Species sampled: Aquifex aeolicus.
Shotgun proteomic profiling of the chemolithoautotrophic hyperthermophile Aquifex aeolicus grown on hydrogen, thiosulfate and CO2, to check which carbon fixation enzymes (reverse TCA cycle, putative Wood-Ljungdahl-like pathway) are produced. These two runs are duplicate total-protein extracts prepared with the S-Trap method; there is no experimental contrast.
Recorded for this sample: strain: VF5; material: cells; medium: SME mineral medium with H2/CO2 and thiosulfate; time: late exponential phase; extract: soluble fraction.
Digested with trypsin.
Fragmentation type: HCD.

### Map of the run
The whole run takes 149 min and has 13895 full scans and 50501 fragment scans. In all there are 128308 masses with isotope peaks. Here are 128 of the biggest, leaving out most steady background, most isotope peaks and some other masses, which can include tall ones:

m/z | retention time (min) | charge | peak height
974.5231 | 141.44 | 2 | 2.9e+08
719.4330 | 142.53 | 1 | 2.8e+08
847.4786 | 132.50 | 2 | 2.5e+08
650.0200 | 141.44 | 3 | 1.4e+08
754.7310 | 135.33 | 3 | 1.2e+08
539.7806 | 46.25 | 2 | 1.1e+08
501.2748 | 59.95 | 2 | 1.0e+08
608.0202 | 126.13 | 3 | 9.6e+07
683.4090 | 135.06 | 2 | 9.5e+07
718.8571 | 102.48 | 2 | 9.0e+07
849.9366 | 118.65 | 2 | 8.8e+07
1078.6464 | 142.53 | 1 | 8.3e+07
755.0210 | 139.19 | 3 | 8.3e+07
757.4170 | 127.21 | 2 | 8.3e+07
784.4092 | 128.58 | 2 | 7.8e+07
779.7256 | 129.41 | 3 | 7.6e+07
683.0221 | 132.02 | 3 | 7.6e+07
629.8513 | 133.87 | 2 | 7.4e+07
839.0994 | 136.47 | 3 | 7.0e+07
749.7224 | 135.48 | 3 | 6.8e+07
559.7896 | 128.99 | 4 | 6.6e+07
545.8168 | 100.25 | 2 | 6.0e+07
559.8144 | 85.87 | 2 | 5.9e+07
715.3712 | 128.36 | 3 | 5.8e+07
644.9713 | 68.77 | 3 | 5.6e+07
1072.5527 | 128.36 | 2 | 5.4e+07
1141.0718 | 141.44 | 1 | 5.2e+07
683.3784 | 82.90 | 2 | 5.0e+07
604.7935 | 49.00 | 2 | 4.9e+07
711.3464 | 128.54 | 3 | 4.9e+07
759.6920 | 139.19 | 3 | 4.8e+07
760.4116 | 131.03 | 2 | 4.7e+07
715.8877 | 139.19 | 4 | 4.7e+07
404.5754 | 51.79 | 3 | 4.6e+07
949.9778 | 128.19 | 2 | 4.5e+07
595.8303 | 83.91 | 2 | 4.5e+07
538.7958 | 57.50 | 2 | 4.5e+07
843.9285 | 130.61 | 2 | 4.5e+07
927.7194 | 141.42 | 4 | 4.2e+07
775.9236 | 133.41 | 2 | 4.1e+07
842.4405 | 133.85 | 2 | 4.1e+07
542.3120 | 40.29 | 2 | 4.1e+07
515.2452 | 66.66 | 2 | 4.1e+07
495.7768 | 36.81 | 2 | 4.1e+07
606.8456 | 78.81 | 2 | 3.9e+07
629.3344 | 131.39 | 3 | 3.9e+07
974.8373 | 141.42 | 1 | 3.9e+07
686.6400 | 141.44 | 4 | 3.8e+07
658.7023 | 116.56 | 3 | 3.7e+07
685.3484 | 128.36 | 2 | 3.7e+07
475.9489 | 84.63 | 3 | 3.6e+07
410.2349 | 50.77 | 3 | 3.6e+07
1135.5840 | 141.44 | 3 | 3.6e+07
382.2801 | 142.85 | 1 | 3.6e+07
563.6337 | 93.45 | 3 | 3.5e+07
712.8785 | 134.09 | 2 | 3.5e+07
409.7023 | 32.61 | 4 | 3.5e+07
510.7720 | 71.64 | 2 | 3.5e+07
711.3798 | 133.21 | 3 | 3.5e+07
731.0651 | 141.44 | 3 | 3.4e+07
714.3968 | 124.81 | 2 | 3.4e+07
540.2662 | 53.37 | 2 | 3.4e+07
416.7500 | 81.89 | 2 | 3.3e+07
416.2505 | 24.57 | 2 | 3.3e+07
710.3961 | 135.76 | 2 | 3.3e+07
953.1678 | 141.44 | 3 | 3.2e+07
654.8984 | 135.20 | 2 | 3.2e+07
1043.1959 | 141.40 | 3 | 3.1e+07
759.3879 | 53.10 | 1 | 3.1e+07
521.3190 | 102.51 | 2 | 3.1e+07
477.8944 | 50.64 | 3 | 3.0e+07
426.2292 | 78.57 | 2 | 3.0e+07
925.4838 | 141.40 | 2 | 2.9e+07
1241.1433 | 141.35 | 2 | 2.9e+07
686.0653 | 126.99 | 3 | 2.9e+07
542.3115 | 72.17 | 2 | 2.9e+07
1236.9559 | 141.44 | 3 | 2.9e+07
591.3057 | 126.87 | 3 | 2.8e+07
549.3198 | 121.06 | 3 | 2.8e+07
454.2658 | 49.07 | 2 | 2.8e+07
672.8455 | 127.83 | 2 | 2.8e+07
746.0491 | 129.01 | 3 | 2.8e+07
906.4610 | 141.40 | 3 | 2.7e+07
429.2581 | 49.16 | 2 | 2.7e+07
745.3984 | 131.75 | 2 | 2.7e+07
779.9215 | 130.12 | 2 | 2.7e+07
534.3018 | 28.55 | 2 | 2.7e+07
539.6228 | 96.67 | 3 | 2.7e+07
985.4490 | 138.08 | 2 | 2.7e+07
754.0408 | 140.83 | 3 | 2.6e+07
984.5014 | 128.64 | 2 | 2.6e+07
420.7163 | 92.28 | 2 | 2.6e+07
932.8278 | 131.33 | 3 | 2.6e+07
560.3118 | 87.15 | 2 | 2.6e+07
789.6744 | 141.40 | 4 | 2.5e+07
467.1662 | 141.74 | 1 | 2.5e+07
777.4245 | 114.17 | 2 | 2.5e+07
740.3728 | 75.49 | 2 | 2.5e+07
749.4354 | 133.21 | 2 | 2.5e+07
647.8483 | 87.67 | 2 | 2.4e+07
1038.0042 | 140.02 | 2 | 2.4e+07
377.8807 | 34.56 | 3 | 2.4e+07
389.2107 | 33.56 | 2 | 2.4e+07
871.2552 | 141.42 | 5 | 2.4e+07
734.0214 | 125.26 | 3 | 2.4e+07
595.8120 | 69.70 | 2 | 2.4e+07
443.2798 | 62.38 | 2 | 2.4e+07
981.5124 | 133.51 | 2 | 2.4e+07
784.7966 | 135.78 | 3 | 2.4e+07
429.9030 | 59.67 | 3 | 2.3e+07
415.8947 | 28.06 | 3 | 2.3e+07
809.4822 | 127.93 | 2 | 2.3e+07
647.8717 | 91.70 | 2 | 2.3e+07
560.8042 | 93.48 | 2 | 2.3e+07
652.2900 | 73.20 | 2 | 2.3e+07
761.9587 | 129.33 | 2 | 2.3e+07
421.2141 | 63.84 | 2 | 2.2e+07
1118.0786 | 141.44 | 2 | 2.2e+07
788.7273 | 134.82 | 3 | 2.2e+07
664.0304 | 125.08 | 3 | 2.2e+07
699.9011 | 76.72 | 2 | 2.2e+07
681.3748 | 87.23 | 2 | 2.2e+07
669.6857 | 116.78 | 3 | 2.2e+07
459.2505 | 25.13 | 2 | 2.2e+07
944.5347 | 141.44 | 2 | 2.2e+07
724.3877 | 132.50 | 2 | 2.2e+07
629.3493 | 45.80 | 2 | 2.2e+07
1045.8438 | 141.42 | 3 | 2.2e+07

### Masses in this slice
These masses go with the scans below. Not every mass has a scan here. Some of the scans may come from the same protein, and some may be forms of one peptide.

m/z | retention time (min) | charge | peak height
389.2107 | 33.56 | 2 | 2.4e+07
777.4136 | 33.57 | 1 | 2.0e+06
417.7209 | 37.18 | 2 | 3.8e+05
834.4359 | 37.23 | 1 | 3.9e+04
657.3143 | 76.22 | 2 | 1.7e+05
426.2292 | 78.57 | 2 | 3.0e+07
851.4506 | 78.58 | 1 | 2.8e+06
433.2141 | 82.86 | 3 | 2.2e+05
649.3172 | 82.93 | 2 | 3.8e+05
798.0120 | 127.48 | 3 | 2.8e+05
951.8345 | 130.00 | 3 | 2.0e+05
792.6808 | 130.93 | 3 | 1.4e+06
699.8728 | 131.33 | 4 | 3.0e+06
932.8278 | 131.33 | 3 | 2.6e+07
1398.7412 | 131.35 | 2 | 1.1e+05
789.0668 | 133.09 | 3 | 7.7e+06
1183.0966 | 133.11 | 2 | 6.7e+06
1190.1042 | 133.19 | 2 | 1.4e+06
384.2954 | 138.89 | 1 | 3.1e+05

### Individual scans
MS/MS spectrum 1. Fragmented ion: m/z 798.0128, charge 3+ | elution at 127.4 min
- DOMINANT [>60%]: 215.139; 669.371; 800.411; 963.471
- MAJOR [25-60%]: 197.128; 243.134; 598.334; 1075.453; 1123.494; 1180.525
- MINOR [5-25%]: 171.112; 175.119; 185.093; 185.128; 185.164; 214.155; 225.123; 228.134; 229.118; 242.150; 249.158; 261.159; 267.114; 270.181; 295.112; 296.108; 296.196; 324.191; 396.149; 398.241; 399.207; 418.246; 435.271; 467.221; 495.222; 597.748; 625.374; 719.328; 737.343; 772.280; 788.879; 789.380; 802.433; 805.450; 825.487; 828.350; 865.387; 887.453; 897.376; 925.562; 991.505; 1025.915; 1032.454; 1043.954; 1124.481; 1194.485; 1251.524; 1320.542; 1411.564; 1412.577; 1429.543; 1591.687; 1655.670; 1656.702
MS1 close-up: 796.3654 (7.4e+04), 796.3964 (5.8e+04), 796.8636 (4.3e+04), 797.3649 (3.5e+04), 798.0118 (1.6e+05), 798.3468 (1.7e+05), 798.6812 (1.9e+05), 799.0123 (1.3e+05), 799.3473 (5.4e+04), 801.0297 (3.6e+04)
Peak annotations:
175.119 → y1+
435.271 → y3+
598.334 → y4+
669.371 → y5+
800.411 → y6+
963.471 → y7+
1123.494 → y8+
1180.525 → y9+
1655.670 → y13+
828.350 → y13++
1025.915 → y16++
1075.453 → y17++
243.134 → b2+
737.343 → b6+
1429.543 → b12+
418.246 → y3-NH3+
1591.687 → y13-CH4SO+
225.123 → b2-H2O+
324.191 → b3-H2O+
719.328 → b6-H2O+
1194.485 → b10-H2O+
597.748 → b10-H2O++
1251.524 → b11-H2O+
215.139 → a2+
229.118 → internal-VE
261.159 → internal-FI
267.114 → internal-YM-CO
295.112 → internal-YM
396.149 → internal-EEH
495.222 → internal-VEEH
Sequence: ELVEEHPM[+15.9949]C[+57.0215]AGC[+57.0215]YMAYFIR
Certainty: 99%
Source protein: Ferredoxin oxidoreductase beta subunit (forB2, O67230)

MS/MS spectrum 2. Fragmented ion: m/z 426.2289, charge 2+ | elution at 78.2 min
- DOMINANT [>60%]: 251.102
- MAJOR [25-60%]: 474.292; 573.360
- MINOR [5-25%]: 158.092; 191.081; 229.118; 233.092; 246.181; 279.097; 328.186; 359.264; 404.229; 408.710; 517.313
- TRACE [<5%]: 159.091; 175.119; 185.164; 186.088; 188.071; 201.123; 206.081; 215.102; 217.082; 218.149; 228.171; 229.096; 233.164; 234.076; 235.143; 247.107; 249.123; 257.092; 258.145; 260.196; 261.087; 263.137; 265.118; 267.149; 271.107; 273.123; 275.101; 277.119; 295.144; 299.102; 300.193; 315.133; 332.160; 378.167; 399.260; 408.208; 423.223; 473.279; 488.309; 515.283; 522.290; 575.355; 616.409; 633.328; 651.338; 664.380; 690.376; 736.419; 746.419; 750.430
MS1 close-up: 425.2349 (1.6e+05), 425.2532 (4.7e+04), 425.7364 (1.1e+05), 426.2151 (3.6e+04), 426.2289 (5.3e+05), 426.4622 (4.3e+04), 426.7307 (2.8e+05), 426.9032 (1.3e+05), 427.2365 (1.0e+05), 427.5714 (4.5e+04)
Peak annotations:
246.181 → y2+
359.264 → y3+
474.292 → y4+
573.360 → y5+
736.419 → y6+
279.097 → b2+
378.167 → b3+
228.171 → y2-H2O+
261.087 → b2-H2O+
251.102 → a2+
201.123 → internal-DL-CO
215.102 → internal-VD
229.118 → internal-DL
235.143 → internal-YV-CO
263.137 → internal-YV
328.186 → internal-VDL
Sequence: DYVDLVK
Certainty: 99%
Source protein: Ferredoxin oxidoreductase beta subunit (forB2, O67230)
Probably mixed in: SKGEIIEVFEK, charge 3, m/z 426.90; its peaks: y3+ 423.223, b5+ 515.283, y4+ 522.290, y5+ 651.338

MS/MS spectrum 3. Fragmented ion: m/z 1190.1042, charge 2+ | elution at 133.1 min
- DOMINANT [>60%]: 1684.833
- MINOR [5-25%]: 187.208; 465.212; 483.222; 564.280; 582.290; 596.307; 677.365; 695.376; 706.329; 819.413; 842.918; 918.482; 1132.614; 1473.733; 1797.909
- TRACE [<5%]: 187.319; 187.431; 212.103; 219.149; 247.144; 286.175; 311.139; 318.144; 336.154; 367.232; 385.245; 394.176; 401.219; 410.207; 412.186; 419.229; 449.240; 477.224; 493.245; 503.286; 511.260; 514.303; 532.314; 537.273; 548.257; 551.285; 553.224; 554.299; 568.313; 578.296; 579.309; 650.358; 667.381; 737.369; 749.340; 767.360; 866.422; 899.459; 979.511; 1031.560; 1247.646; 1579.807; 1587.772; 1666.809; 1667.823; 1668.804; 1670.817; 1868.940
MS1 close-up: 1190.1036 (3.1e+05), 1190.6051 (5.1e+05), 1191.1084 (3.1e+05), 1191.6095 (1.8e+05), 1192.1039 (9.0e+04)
Peak annotations:
477.224 → y4+
548.257 → y5+
706.329 → y7+
819.413 → y8+
918.482 → y9+
1031.560 → y10+
1132.614 → y11+
1247.646 → y12+
1473.733 → y14+
737.369 → y14++
1587.772 → y15+
1684.833 → y16+
842.918 → y16++
1797.909 → y17+
899.459 → y17++
1868.940 → y18+
247.144 → b2+
410.207 → b3+
511.260 → b4+
582.290 → b5+
695.376 → b6+
1666.809 → y16-H2O+
493.245 → b4-H2O+
564.280 → b5-H2O+
677.365 → b6-H2O+
219.149 → a2+
554.299 → a5+
667.381 → a6+
212.103 → internal-PN
286.175 → internal-TAL
311.139 → internal-FY
318.144 → internal-YTA-H2O
336.154 → internal-YTA
394.176 → internal-FYT-H2O
412.186 → internal-FYT
449.240 → internal-YTAL
483.222 → internal-FYTA
553.224 → internal-PNPED
1667.823 → y16-H2O+ 13C
Sequence: VFYTALPNPEDTIVIGTAGC[+71.0371]AR
Certainty: 70%
Source protein: Ferredoxin oxidoreductase beta subunit (forB2, O67230), if the peptide is right

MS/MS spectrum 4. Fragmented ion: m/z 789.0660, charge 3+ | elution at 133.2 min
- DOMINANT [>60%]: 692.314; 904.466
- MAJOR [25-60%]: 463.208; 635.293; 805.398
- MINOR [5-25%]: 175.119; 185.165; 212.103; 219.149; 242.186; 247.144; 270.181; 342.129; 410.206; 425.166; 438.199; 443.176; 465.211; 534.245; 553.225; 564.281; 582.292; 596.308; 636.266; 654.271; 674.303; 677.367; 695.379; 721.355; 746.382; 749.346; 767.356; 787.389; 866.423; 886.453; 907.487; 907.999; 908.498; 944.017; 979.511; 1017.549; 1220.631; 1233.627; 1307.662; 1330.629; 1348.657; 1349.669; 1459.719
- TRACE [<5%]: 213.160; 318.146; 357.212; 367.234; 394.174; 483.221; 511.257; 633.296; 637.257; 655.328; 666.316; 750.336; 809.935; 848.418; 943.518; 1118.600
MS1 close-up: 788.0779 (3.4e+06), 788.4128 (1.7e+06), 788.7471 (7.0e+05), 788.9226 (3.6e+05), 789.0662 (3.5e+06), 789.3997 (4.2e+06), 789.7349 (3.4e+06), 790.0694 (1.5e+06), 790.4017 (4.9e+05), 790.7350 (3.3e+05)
Peak annotations:
175.119 → y1+
463.208 → y4+
534.245 → y5+
635.293 → y6+
318.146 → y6++
692.314 → y7+
805.398 → y8+
904.466 → y9+
1017.549 → y10+
1118.600 → y11+
1233.627 → y12+
1459.719 → y14+
787.389 → y15++
247.144 → b2+
410.206 → b3+
511.257 → b4+
582.292 → b5+
695.379 → b6+
674.303 → y7-H2O+
886.453 → y9-H2O+
721.355 → y14-H2O++
564.281 → b5-H2O+
677.367 → b6-H2O+
1330.629 → b12-H2O+
219.149 → a2+
185.165 → internal-IV-CO
212.103 → internal-PN
213.160 → internal-IV
270.181 → internal-VIG
342.129 → internal-PED
438.199 → internal-PNPE
443.176 → internal-PEDT
483.221 → internal-FYTA
553.225 → internal-PNPED
654.271 → internal-PNPEDT
655.328 → internal-PEDTIV
Sequence: VFYTALPNPEDTIVIGTAGC[+57.0215]AR
Certainty: 99%
Source protein: Ferredoxin oxidoreductase beta subunit (forB2, O67230)

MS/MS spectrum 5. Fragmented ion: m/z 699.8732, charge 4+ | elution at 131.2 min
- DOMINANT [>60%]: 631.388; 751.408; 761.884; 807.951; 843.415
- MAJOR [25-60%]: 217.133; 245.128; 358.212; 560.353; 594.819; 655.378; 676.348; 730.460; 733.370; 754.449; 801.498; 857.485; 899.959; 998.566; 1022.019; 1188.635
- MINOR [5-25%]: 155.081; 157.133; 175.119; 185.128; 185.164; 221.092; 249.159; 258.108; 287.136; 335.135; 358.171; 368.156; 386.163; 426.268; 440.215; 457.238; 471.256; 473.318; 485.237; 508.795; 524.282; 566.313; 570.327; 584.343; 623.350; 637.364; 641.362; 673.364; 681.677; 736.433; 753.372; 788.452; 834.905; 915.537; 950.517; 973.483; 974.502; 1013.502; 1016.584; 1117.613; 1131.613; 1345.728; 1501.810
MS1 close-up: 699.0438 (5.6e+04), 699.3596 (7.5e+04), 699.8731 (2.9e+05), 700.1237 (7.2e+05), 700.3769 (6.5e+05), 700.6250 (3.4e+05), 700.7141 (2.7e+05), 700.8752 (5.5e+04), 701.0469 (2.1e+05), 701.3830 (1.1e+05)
Peak annotations:
175.119 → y1+
473.318 → y4+
560.353 → y5+
631.388 → y6+
730.460 → y7+
801.498 → y8+
915.537 → y9+
1016.584 → y10+
508.795 → y10++
1131.613 → y11+
566.313 → y11++
1188.635 → y12+
594.819 → y12++
676.348 → y13++
733.370 → y14++
761.884 → y15++
843.415 → y16++
899.959 → y17++
973.483 → y18++
1022.019 → y19++
681.677 → y19+++
185.128 → b2+
584.343 → b6+
655.378 → b7+
754.449 → b8+
998.566 → b10+
753.372 → y15-NH3++
834.905 → y16-NH3++
1013.502 → y19-NH3++
637.364 → b7-H2O+
736.433 → b8-H2O+
157.133 → a2+
217.133 → internal-PF-CO
221.092 → internal-YG
245.128 → internal-PF
287.136 → internal-SQA
335.135 → internal-YGN
358.171 → internal-SQAA
358.212 → internal-PFI
Sequence: LALSQAAVPFIYGNYGDTNAVASGLKR
Certainty: 99%
Source protein: Ferredoxin oxidoreductase beta subunit (forB2, O67230)

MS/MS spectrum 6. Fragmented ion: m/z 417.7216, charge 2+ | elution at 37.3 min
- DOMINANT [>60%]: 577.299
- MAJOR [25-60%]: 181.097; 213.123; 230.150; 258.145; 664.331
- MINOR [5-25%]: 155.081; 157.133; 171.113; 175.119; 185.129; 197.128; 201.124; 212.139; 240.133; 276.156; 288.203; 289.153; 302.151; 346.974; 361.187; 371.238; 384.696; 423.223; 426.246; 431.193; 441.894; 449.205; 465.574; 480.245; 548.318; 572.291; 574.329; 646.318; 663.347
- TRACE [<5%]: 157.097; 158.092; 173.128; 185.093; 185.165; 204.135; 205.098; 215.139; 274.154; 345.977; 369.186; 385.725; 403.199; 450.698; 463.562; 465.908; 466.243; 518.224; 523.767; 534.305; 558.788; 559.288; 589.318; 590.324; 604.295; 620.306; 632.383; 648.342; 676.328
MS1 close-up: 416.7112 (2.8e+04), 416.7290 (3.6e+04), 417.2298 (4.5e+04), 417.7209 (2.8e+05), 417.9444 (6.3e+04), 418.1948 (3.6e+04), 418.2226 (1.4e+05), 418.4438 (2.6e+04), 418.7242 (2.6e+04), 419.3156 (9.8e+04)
Peak annotations:
276.156 → y2+
423.223 → y3+
480.245 → y4+
577.299 → y5+
289.153 → y5++
664.331 → y6+
171.113 → b1+
258.145 → b2+
559.288 → b5+
646.318 → y6-H2O+
240.133 → b2-H2O+
230.150 → a2+
155.081 → internal-PG
157.097 → internal-SP-CO
185.093 → internal-SP
205.098 → internal-GF
302.151 → internal-PGF
431.193 → internal-PGFE
Sequence: [+57.0215]-ISPGFEK
Certainty: 85%
Source protein: Ferredoxin oxidoreductase beta subunit (forB2, O67230)

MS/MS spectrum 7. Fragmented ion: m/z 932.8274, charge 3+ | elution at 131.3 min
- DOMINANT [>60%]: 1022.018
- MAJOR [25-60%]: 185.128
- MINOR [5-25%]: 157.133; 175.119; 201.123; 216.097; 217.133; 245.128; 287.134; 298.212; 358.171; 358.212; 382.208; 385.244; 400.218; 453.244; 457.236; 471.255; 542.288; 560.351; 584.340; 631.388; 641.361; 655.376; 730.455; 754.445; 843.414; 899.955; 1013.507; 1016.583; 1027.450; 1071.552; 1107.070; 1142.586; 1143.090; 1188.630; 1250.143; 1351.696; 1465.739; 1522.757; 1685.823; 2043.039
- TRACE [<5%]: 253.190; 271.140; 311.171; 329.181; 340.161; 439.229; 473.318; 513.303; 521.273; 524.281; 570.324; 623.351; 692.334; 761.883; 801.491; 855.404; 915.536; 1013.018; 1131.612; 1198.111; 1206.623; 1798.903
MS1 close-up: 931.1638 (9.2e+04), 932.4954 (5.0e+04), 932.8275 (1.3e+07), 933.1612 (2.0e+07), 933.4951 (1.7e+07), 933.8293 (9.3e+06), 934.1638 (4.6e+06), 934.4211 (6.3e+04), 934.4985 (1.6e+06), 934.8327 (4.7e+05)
The same neutral mass as scan 5, at another charge and at about the same time. The peaks in common include scan 5's y9+, y10+, y11+, y12+, y15++, y16++, y17++ and y19++.
Peak annotations:
175.119 → y1+
473.318 → y4+
560.351 → y5+
631.388 → y6+
730.455 → y7+
801.491 → y8+
915.536 → y9+
1016.583 → y10+
1131.612 → y11+
1188.630 → y12+
1351.696 → y13+
1465.739 → y14+
1522.757 → y15+
761.883 → y15++
1685.823 → y16+
843.414 → y16++
1798.903 → y17+
899.955 → y17++
2043.039 → y19+
1022.018 → y19++
1071.552 → y20++
1107.070 → y21++
1142.586 → y22++
1206.623 → y23++
1250.143 → y24++
185.128 → b2+
298.212 → b3+
385.244 → b4+
513.303 → b5+
584.340 → b6+
655.376 → b7+
754.445 → b8+
1013.018 → y19-H2O++
1013.507 → y19-NH3++
1198.111 → y23-NH3++
157.133 → a2+
201.123 → internal-LS
216.097 → internal-SQ
217.133 → internal-PF-CO
245.128 → internal-PF
271.140 → internal-QAA
287.134 → internal-SQA
311.171 → internal-LSQ-H2O
329.181 → internal-LSQ
358.171 → internal-SQAA
358.212 → internal-PFI
400.218 → internal-ALSQ
521.273 → internal-PFIY
692.334 → internal-PFIYGN
1143.090 → y22++ 13C
Sequence: LALSQAAVPFIYGNYGDTNAVASGLKR
Certainty: 99%
Source protein: Ferredoxin oxidoreductase beta subunit (forB2, O67230)

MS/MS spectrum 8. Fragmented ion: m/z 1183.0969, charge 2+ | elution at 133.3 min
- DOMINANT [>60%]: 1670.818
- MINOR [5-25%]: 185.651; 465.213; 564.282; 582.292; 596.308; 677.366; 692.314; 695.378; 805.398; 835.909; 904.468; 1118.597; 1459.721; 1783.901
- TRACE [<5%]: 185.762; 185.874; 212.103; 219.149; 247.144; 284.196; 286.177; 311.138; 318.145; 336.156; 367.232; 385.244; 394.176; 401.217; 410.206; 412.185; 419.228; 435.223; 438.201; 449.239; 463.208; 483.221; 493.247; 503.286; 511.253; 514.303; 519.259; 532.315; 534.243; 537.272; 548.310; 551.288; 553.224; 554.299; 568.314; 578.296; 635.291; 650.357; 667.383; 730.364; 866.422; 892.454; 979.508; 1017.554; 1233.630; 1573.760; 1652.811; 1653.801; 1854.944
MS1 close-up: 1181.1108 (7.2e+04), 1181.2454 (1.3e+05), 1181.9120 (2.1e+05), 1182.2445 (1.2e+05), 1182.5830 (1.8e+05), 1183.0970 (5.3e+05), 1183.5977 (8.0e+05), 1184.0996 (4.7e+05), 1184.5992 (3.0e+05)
Same neutral mass as scan 4, at another charge and at about the same time. Shared peaks include scan 4's y6+, y7+, y8+, y9+, y10+, y11+, y12+ and y14+.
Peak annotations:
463.208 → y4+
534.243 → y5+
635.291 → y6+
692.314 → y7+
805.398 → y8+
904.468 → y9+
1017.554 → y10+
1118.597 → y11+
1233.630 → y12+
1459.721 → y14+
730.364 → y14++
1573.760 → y15+
1670.818 → y16+
835.909 → y16++
1783.901 → y17+
892.454 → y17++
1854.944 → y18+
247.144 → b2+
410.206 → b3+
511.253 → b4+
582.292 → b5+
695.378 → b6+
551.288 → y11-NH3++
1652.811 → y16-H2O+
1653.801 → y16-NH3+
493.247 → b4-H2O+
564.282 → b5-H2O+
677.366 → b6-H2O+
219.149 → a2+
554.299 → a5+
667.383 → a6+
212.103 → internal-PN
286.177 → internal-TAL
311.138 → internal-FY
318.145 → internal-YTA-H2O
336.156 → internal-YTA
394.176 → internal-FYT-H2O
412.185 → internal-FYT
438.201 → internal-PNPE
449.239 → internal-YTAL
483.221 → internal-FYTA
553.224 → internal-PNPED
Sequence: VFYTALPNPEDTIVIGTAGC[+57.0215]AR
Certainty: 99%
Source protein: Ferredoxin oxidoreductase beta subunit (forB2, O67230)

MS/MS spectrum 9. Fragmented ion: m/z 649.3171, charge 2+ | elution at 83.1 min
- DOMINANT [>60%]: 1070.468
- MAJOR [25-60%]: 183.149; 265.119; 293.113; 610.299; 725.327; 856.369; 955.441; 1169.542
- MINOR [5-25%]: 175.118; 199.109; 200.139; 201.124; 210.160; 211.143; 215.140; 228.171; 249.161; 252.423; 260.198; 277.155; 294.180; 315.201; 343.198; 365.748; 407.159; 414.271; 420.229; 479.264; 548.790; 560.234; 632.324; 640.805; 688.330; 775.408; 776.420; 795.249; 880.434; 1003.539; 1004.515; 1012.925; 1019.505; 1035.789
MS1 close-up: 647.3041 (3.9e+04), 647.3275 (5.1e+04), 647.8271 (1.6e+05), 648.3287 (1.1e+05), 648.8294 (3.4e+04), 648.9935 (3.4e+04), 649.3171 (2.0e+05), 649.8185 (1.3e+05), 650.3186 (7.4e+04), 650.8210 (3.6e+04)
Peak annotations:
294.180 → y2+
479.264 → y4+
610.299 → y5+
725.327 → y6+
856.369 → y7+
955.441 → y8+
1070.468 → y9+
1169.542 → y10+
228.171 → b2+
343.198 → b3+
688.330 → b6+
277.155 → y2-NH3+
210.160 → b2-H2O+
211.143 → b2-NH3+
315.201 → a3+
640.805 → parent-NH3++
Sequence: KVDVMDMGQFK
Certainty: 99%
Source protein: Ferredoxin oxidoreductase beta subunit (forB2, O67230)

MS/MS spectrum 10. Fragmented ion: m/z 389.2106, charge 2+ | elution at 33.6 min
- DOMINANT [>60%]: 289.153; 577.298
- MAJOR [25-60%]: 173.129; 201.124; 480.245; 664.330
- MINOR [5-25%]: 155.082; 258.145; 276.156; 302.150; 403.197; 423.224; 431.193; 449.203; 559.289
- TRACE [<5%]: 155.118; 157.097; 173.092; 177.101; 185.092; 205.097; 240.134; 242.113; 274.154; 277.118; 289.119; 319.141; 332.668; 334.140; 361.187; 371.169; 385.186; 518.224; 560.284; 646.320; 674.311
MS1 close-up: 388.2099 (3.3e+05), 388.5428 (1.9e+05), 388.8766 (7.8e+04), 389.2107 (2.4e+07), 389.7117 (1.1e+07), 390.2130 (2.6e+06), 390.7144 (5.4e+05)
Against scan 6, the neutral mass is about 57.02 Da lighter. Shared peaks include scan 6's y2+, y3+, y4+, y5+, y5++ and y6+. Moved by the same mass: scan 6's b2+ to 201.124.
Peak annotations:
276.156 → y2+
423.224 → y3+
480.245 → y4+
577.298 → y5+
289.153 → y5++
664.330 → y6+
332.668 → y6++
201.124 → b2+
258.145 → y2-H2O+
559.289 → y5-H2O+
646.320 → y6-H2O+
173.129 → a2+
155.082 → internal-PG
157.097 → internal-SP-CO
177.101 → internal-GF-CO
185.092 → internal-SP
205.097 → internal-GF
242.113 → internal-SPG
277.118 → internal-FE
302.150 → internal-PGF
334.140 → internal-GFE
431.193 → internal-PGFE
Sequence: ISPGFEK
Certainty: 99%
Source protein: Ferredoxin oxidoreductase beta subunit (forB2, O67230)

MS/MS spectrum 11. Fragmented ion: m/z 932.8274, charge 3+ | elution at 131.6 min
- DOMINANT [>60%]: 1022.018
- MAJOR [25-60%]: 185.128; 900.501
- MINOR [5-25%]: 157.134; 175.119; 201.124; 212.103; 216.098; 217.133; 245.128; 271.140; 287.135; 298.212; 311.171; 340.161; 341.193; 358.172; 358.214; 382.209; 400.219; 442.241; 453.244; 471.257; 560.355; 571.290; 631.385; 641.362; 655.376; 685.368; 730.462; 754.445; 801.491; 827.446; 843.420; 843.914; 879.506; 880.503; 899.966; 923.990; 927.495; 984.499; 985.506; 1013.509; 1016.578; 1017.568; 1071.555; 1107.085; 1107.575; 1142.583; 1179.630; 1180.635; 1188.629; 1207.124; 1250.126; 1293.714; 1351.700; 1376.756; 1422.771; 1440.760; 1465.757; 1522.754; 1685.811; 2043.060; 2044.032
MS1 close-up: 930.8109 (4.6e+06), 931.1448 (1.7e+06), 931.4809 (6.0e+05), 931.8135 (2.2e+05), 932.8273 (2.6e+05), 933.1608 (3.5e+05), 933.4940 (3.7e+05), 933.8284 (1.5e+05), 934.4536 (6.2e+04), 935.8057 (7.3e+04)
Same precursor as scan 7 and at about the same time. The peaks in common include scan 7's y16++, y17++, y19+, y19++, y20++, y21++, y22++ and y24++.
Peak annotations:
175.119 → y1+
560.355 → y5+
631.385 → y6+
730.462 → y7+
801.491 → y8+
1016.578 → y10+
1188.629 → y12+
1351.700 → y13+
1465.757 → y14+
1522.754 → y15+
1685.811 → y16+
843.420 → y16++
899.966 → y17++
2043.060 → y19+
1022.018 → y19++
1071.555 → y20++
1107.085 → y21++
1142.583 → y22++
1250.126 → y24++
185.128 → b2+
298.212 → b3+
655.376 → b7+
754.445 → b8+
1013.509 → y19-NH3++
157.134 → a2+
201.124 → internal-LS
216.098 → internal-SQ
217.133 → internal-PF-CO
245.128 → internal-PF
271.140 → internal-QAA
287.135 → internal-SQA
358.172 → internal-SQAA
358.214 → internal-PFI
400.219 → internal-ALSQ
843.914 → y16++ 13C
Sequence: LALSQAAVPFIYGNYGDTNAVASGLKR
Certainty: 99%
Source protein: Ferredoxin oxidoreductase beta subunit (forB2, O67230)

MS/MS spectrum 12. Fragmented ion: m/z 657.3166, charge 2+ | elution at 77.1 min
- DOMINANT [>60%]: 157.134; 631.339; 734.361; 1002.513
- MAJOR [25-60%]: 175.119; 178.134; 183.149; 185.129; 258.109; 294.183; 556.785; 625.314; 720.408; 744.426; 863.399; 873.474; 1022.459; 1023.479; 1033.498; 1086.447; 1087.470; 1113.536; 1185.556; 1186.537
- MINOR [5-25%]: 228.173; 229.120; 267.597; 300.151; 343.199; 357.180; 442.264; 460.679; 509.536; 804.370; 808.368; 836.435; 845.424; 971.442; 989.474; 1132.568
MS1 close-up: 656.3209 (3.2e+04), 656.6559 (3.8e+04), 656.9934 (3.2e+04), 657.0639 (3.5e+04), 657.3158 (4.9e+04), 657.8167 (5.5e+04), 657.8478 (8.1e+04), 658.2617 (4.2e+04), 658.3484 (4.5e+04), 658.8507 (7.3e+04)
Peak annotations:
294.183 → y2+
971.442 → y8+
1086.447 → y9+
1185.556 → y10+
228.173 → b2+
343.199 → b3+
442.264 → b4+
808.368 → y7-CH4SO+
Sequence: KVDVMDM[+15.9949]GQFK
Certainty: 45%
Other contenders: KVDVM[+15.9949]DMGQFK (45%)
Source protein: Ferredoxin oxidoreductase beta subunit (forB2, O67230)

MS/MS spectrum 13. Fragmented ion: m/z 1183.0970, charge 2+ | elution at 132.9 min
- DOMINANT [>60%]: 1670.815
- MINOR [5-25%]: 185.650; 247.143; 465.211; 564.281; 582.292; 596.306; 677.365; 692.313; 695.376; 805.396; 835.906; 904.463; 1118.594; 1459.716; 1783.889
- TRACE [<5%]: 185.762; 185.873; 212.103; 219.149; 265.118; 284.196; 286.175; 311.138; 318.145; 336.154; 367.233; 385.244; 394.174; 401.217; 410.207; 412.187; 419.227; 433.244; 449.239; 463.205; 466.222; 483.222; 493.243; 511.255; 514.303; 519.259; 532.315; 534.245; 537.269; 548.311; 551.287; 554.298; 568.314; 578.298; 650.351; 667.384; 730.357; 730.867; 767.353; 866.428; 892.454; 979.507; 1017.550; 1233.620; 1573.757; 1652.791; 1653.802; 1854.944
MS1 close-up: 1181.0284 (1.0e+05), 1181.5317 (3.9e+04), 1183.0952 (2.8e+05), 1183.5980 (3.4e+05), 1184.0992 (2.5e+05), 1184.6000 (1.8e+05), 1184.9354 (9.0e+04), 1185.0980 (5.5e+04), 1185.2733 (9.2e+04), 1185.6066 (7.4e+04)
The same precursor as scan 8 and at about the same time. The peaks in common include that scan's y14+, y14++, y15+, y16+, y16++, y17+, y17++ and y18+.
Peak annotations:
463.205 → y4+
534.245 → y5+
692.313 → y7+
805.396 → y8+
904.463 → y9+
1017.550 → y10+
1118.594 → y11+
1233.620 → y12+
1459.716 → y14+
730.357 → y14++
1573.757 → y15+
1670.815 → y16+
835.906 → y16++
1783.889 → y17+
892.454 → y17++
1854.944 → y18+
247.143 → b2+
410.207 → b3+
511.255 → b4+
582.292 → b5+
695.376 → b6+
551.287 → y11-NH3++
1652.791 → y16-H2O+
1653.802 → y16-NH3+
493.243 → b4-H2O+
564.281 → b5-H2O+
677.365 → b6-H2O+
219.149 → a2+
554.298 → a5+
667.384 → a6+
212.103 → internal-PN
265.118 → internal-YT
286.175 → internal-TAL
311.138 → internal-FY
318.145 → internal-YTA-H2O
336.154 → internal-YTA
394.174 → internal-FYT-H2O
412.187 → internal-FYT
449.239 → internal-YTAL
483.222 → internal-FYTA
Sequence: VFYTALPNPEDTIVIGTAGC[+57.0215]AR
Certainty: 99%
Source protein: Ferredoxin oxidoreductase beta subunit (forB2, O67230)

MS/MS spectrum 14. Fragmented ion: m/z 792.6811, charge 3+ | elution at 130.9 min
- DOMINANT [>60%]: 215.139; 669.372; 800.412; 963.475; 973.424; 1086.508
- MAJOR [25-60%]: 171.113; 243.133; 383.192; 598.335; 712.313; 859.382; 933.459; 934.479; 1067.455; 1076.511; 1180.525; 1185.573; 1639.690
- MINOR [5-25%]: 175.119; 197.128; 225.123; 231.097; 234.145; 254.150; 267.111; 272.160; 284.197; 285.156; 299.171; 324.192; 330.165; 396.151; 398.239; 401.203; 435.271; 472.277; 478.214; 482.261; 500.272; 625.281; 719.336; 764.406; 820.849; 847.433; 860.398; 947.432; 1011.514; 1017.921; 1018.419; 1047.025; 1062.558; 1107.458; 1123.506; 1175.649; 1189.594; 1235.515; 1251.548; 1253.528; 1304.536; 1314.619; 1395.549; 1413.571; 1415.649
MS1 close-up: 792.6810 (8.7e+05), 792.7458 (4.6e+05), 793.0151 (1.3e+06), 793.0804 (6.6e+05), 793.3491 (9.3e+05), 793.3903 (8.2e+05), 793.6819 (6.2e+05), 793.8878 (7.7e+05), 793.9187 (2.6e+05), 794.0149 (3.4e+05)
Relative to scan 1, the neutral mass is about 16.00 Da lighter. Shared peaks include that scan's y1+, y3+, y4+, y5+, y6+, y7+, y8+ and y9+. Shifted by that mass, divided by the ion's charge: scan 1's b12+ to 1413.571, y13+ to 1639.690, y16++ to 1017.921, y17++ to 1067.455.
Peak annotations:
175.119 → y1+
435.271 → y3+
598.335 → y4+
669.372 → y5+
800.412 → y6+
963.475 → y7+
1123.506 → y8+
1180.525 → y9+
1639.690 → y13+
1017.921 → y16++
1067.455 → y17++
243.133 → b2+
1253.528 → b11+
1413.571 → b12+
225.123 → b2-H2O+
324.192 → b3-H2O+
719.336 → b6-H2O+
947.432 → b8-H2O+
1107.458 → b9-H2O+
1235.515 → b11-H2O+
1395.549 → b12-H2O+
215.139 → a2+
396.151 → internal-EEH
1018.419 → y16++ 13C
Sequence: ELVEEHPMC[+57.0215]AGC[+57.0215]YMAYFIR
Certainty: 99%
Source protein: Ferredoxin oxidoreductase beta subunit (forB2, O67230)

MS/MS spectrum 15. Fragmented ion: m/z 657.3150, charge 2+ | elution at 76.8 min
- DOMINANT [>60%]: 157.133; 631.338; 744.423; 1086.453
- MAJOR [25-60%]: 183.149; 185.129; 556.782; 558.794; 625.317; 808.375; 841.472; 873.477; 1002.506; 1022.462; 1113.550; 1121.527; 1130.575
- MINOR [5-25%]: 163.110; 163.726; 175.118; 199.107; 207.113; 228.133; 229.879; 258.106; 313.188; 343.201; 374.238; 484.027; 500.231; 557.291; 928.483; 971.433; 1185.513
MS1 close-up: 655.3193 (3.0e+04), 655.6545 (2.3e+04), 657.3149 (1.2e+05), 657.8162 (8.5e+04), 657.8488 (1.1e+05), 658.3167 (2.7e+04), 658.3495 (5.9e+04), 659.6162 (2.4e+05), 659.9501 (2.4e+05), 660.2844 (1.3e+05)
Against scan 9, the neutral mass is about 16.00 Da heavier. Recurring here: scan 9's b3+. Shifted by that mass: that scan's y8+ to 971.433, y9+ to 1086.453, y10+ to 1185.513.
Peak annotations:
971.433 → y8+
1086.453 → y9+
1185.513 → y10+
343.201 → b3+
1022.462 → y9-CH4SO+
1121.527 → y10-CH4SO+
625.317 → parent-CH4SO++
Sequence: KVDVM[+15.9949]DMGQFK
Certainty: 50%
Other contenders: KVDVMDM[+15.9949]GQFK (40%)
Source protein: Ferredoxin oxidoreductase beta subunit (forB2, O67230)
Probably mixed in: AIQEELGEAGGIK, charge 2, m/z 657.85; its peaks: b2+ 185.129, b3+ 313.188, y4+ 374.238, y7+ 631.338, y8+ 744.423, y10+ 1002.506, y11+ 1130.575

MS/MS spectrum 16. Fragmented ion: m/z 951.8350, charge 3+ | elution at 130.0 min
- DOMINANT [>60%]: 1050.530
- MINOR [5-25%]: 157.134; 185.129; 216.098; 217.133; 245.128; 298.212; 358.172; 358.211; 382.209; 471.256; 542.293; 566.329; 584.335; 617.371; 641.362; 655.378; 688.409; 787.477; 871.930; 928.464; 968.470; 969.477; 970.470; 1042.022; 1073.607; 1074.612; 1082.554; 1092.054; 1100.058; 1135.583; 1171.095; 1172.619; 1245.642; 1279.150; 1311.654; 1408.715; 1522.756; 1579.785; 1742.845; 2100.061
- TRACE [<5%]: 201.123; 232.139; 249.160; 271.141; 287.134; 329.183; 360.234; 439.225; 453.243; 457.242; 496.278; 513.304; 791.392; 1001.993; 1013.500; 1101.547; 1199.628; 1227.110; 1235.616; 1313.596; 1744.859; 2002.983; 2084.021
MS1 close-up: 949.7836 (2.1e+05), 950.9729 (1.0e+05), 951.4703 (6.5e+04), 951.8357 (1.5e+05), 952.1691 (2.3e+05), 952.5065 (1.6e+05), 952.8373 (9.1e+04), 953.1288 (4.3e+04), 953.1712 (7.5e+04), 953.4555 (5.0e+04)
Against scan 5, the neutral mass is about 57.02 Da heavier. Recurring here: scan 5's b2+, b6+ and b7+. Moved by the same mass: that scan's y5+ to 617.371, y6+ to 688.409, y7+ to 787.477, y10+ to 1073.607, y12+ to 1245.642.
Peak annotations:
360.234 → y2+
617.371 → y5+
688.409 → y6+
787.477 → y7+
1073.607 → y10+
1245.642 → y12+
1408.715 → y13+
1522.756 → y14+
1579.785 → y15+
1742.845 → y16+
871.930 → y16++
928.464 → y17++
2002.983 → y18+
1001.993 → y18++
2100.061 → y19+
1050.530 → y19++
1100.058 → y20++
1135.583 → y21++
1171.095 → y22++
185.129 → b2+
298.212 → b3+
513.304 → b5+
584.335 → b6+
655.378 → b7+
1042.022 → y19-NH3++
496.278 → b5-NH3+
566.329 → b6-H2O+
157.134 → a2+
201.123 → internal-LS
216.098 → internal-SQ
217.133 → internal-PF-CO
245.128 → internal-PF
271.141 → internal-QAA
287.134 → internal-SQA
329.183 → internal-LSQ
358.172 → internal-SQAA
358.211 → internal-PFI
1074.612 → y10+ 13C
Sequence: LALSQAAVPFIYGNYGDTNAVASGLK[+57.0215]R
Certainty: 60%
Source protein: Ferredoxin oxidoreductase beta subunit (forB2, O67230), if the peptide is right

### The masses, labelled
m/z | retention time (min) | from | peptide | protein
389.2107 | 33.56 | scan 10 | ISPGFEK | forB2
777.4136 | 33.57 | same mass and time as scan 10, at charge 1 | ISPGFEK | forB2
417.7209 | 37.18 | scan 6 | [+57.0215]-ISPGFEK | forB2
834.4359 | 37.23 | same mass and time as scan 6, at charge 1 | [+57.0215]-ISPGFEK | forB2
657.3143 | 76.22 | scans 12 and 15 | KVDVM[+15.9949]DMGQFK (site uncertain) | forB2
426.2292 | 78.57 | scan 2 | DYVDLVK | forB2
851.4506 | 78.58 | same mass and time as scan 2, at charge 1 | DYVDLVK | forB2
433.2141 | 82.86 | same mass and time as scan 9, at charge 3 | KVDVMDMGQFK | forB2
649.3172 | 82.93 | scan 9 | KVDVMDMGQFK | forB2
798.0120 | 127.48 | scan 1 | ELVEEHPM[+15.9949]C[+57.0215]AGC[+57.0215]YMAYFIR | forB2
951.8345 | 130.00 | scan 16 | LALSQAAVPFIYGNYGDTNAVASGLK[+57.0215]R (uncertain) | forB2, if the peptide is right
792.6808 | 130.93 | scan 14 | ELVEEHPMC[+57.0215]AGC[+57.0215]YMAYFIR | forB2
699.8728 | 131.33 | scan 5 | LALSQAAVPFIYGNYGDTNAVASGLKR | forB2
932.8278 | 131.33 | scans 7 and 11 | LALSQAAVPFIYGNYGDTNAVASGLKR | forB2
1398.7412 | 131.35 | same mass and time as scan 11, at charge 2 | LALSQAAVPFIYGNYGDTNAVASGLKR | forB2
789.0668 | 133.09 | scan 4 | VFYTALPNPEDTIVIGTAGC[+57.0215]AR | forB2
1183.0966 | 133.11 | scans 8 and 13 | VFYTALPNPEDTIVIGTAGC[+57.0215]AR | forB2
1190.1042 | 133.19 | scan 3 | VFYTALPNPEDTIVIGTAGC[+71.0371]AR (uncertain) | forB2, if the peptide is right
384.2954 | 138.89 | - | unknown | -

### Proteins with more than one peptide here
- Scans 1, 2, 4, 5, 6, 7, 8, 9, 10, 11, 12, 13, 14 and 15: 6 peptides of Ferredoxin oxidoreductase beta subunit (forB2, O67230). These scans cover residues 8-14, 19-25 and 32-110 of its 289 residues. Scans 3 and 16 may belong here too.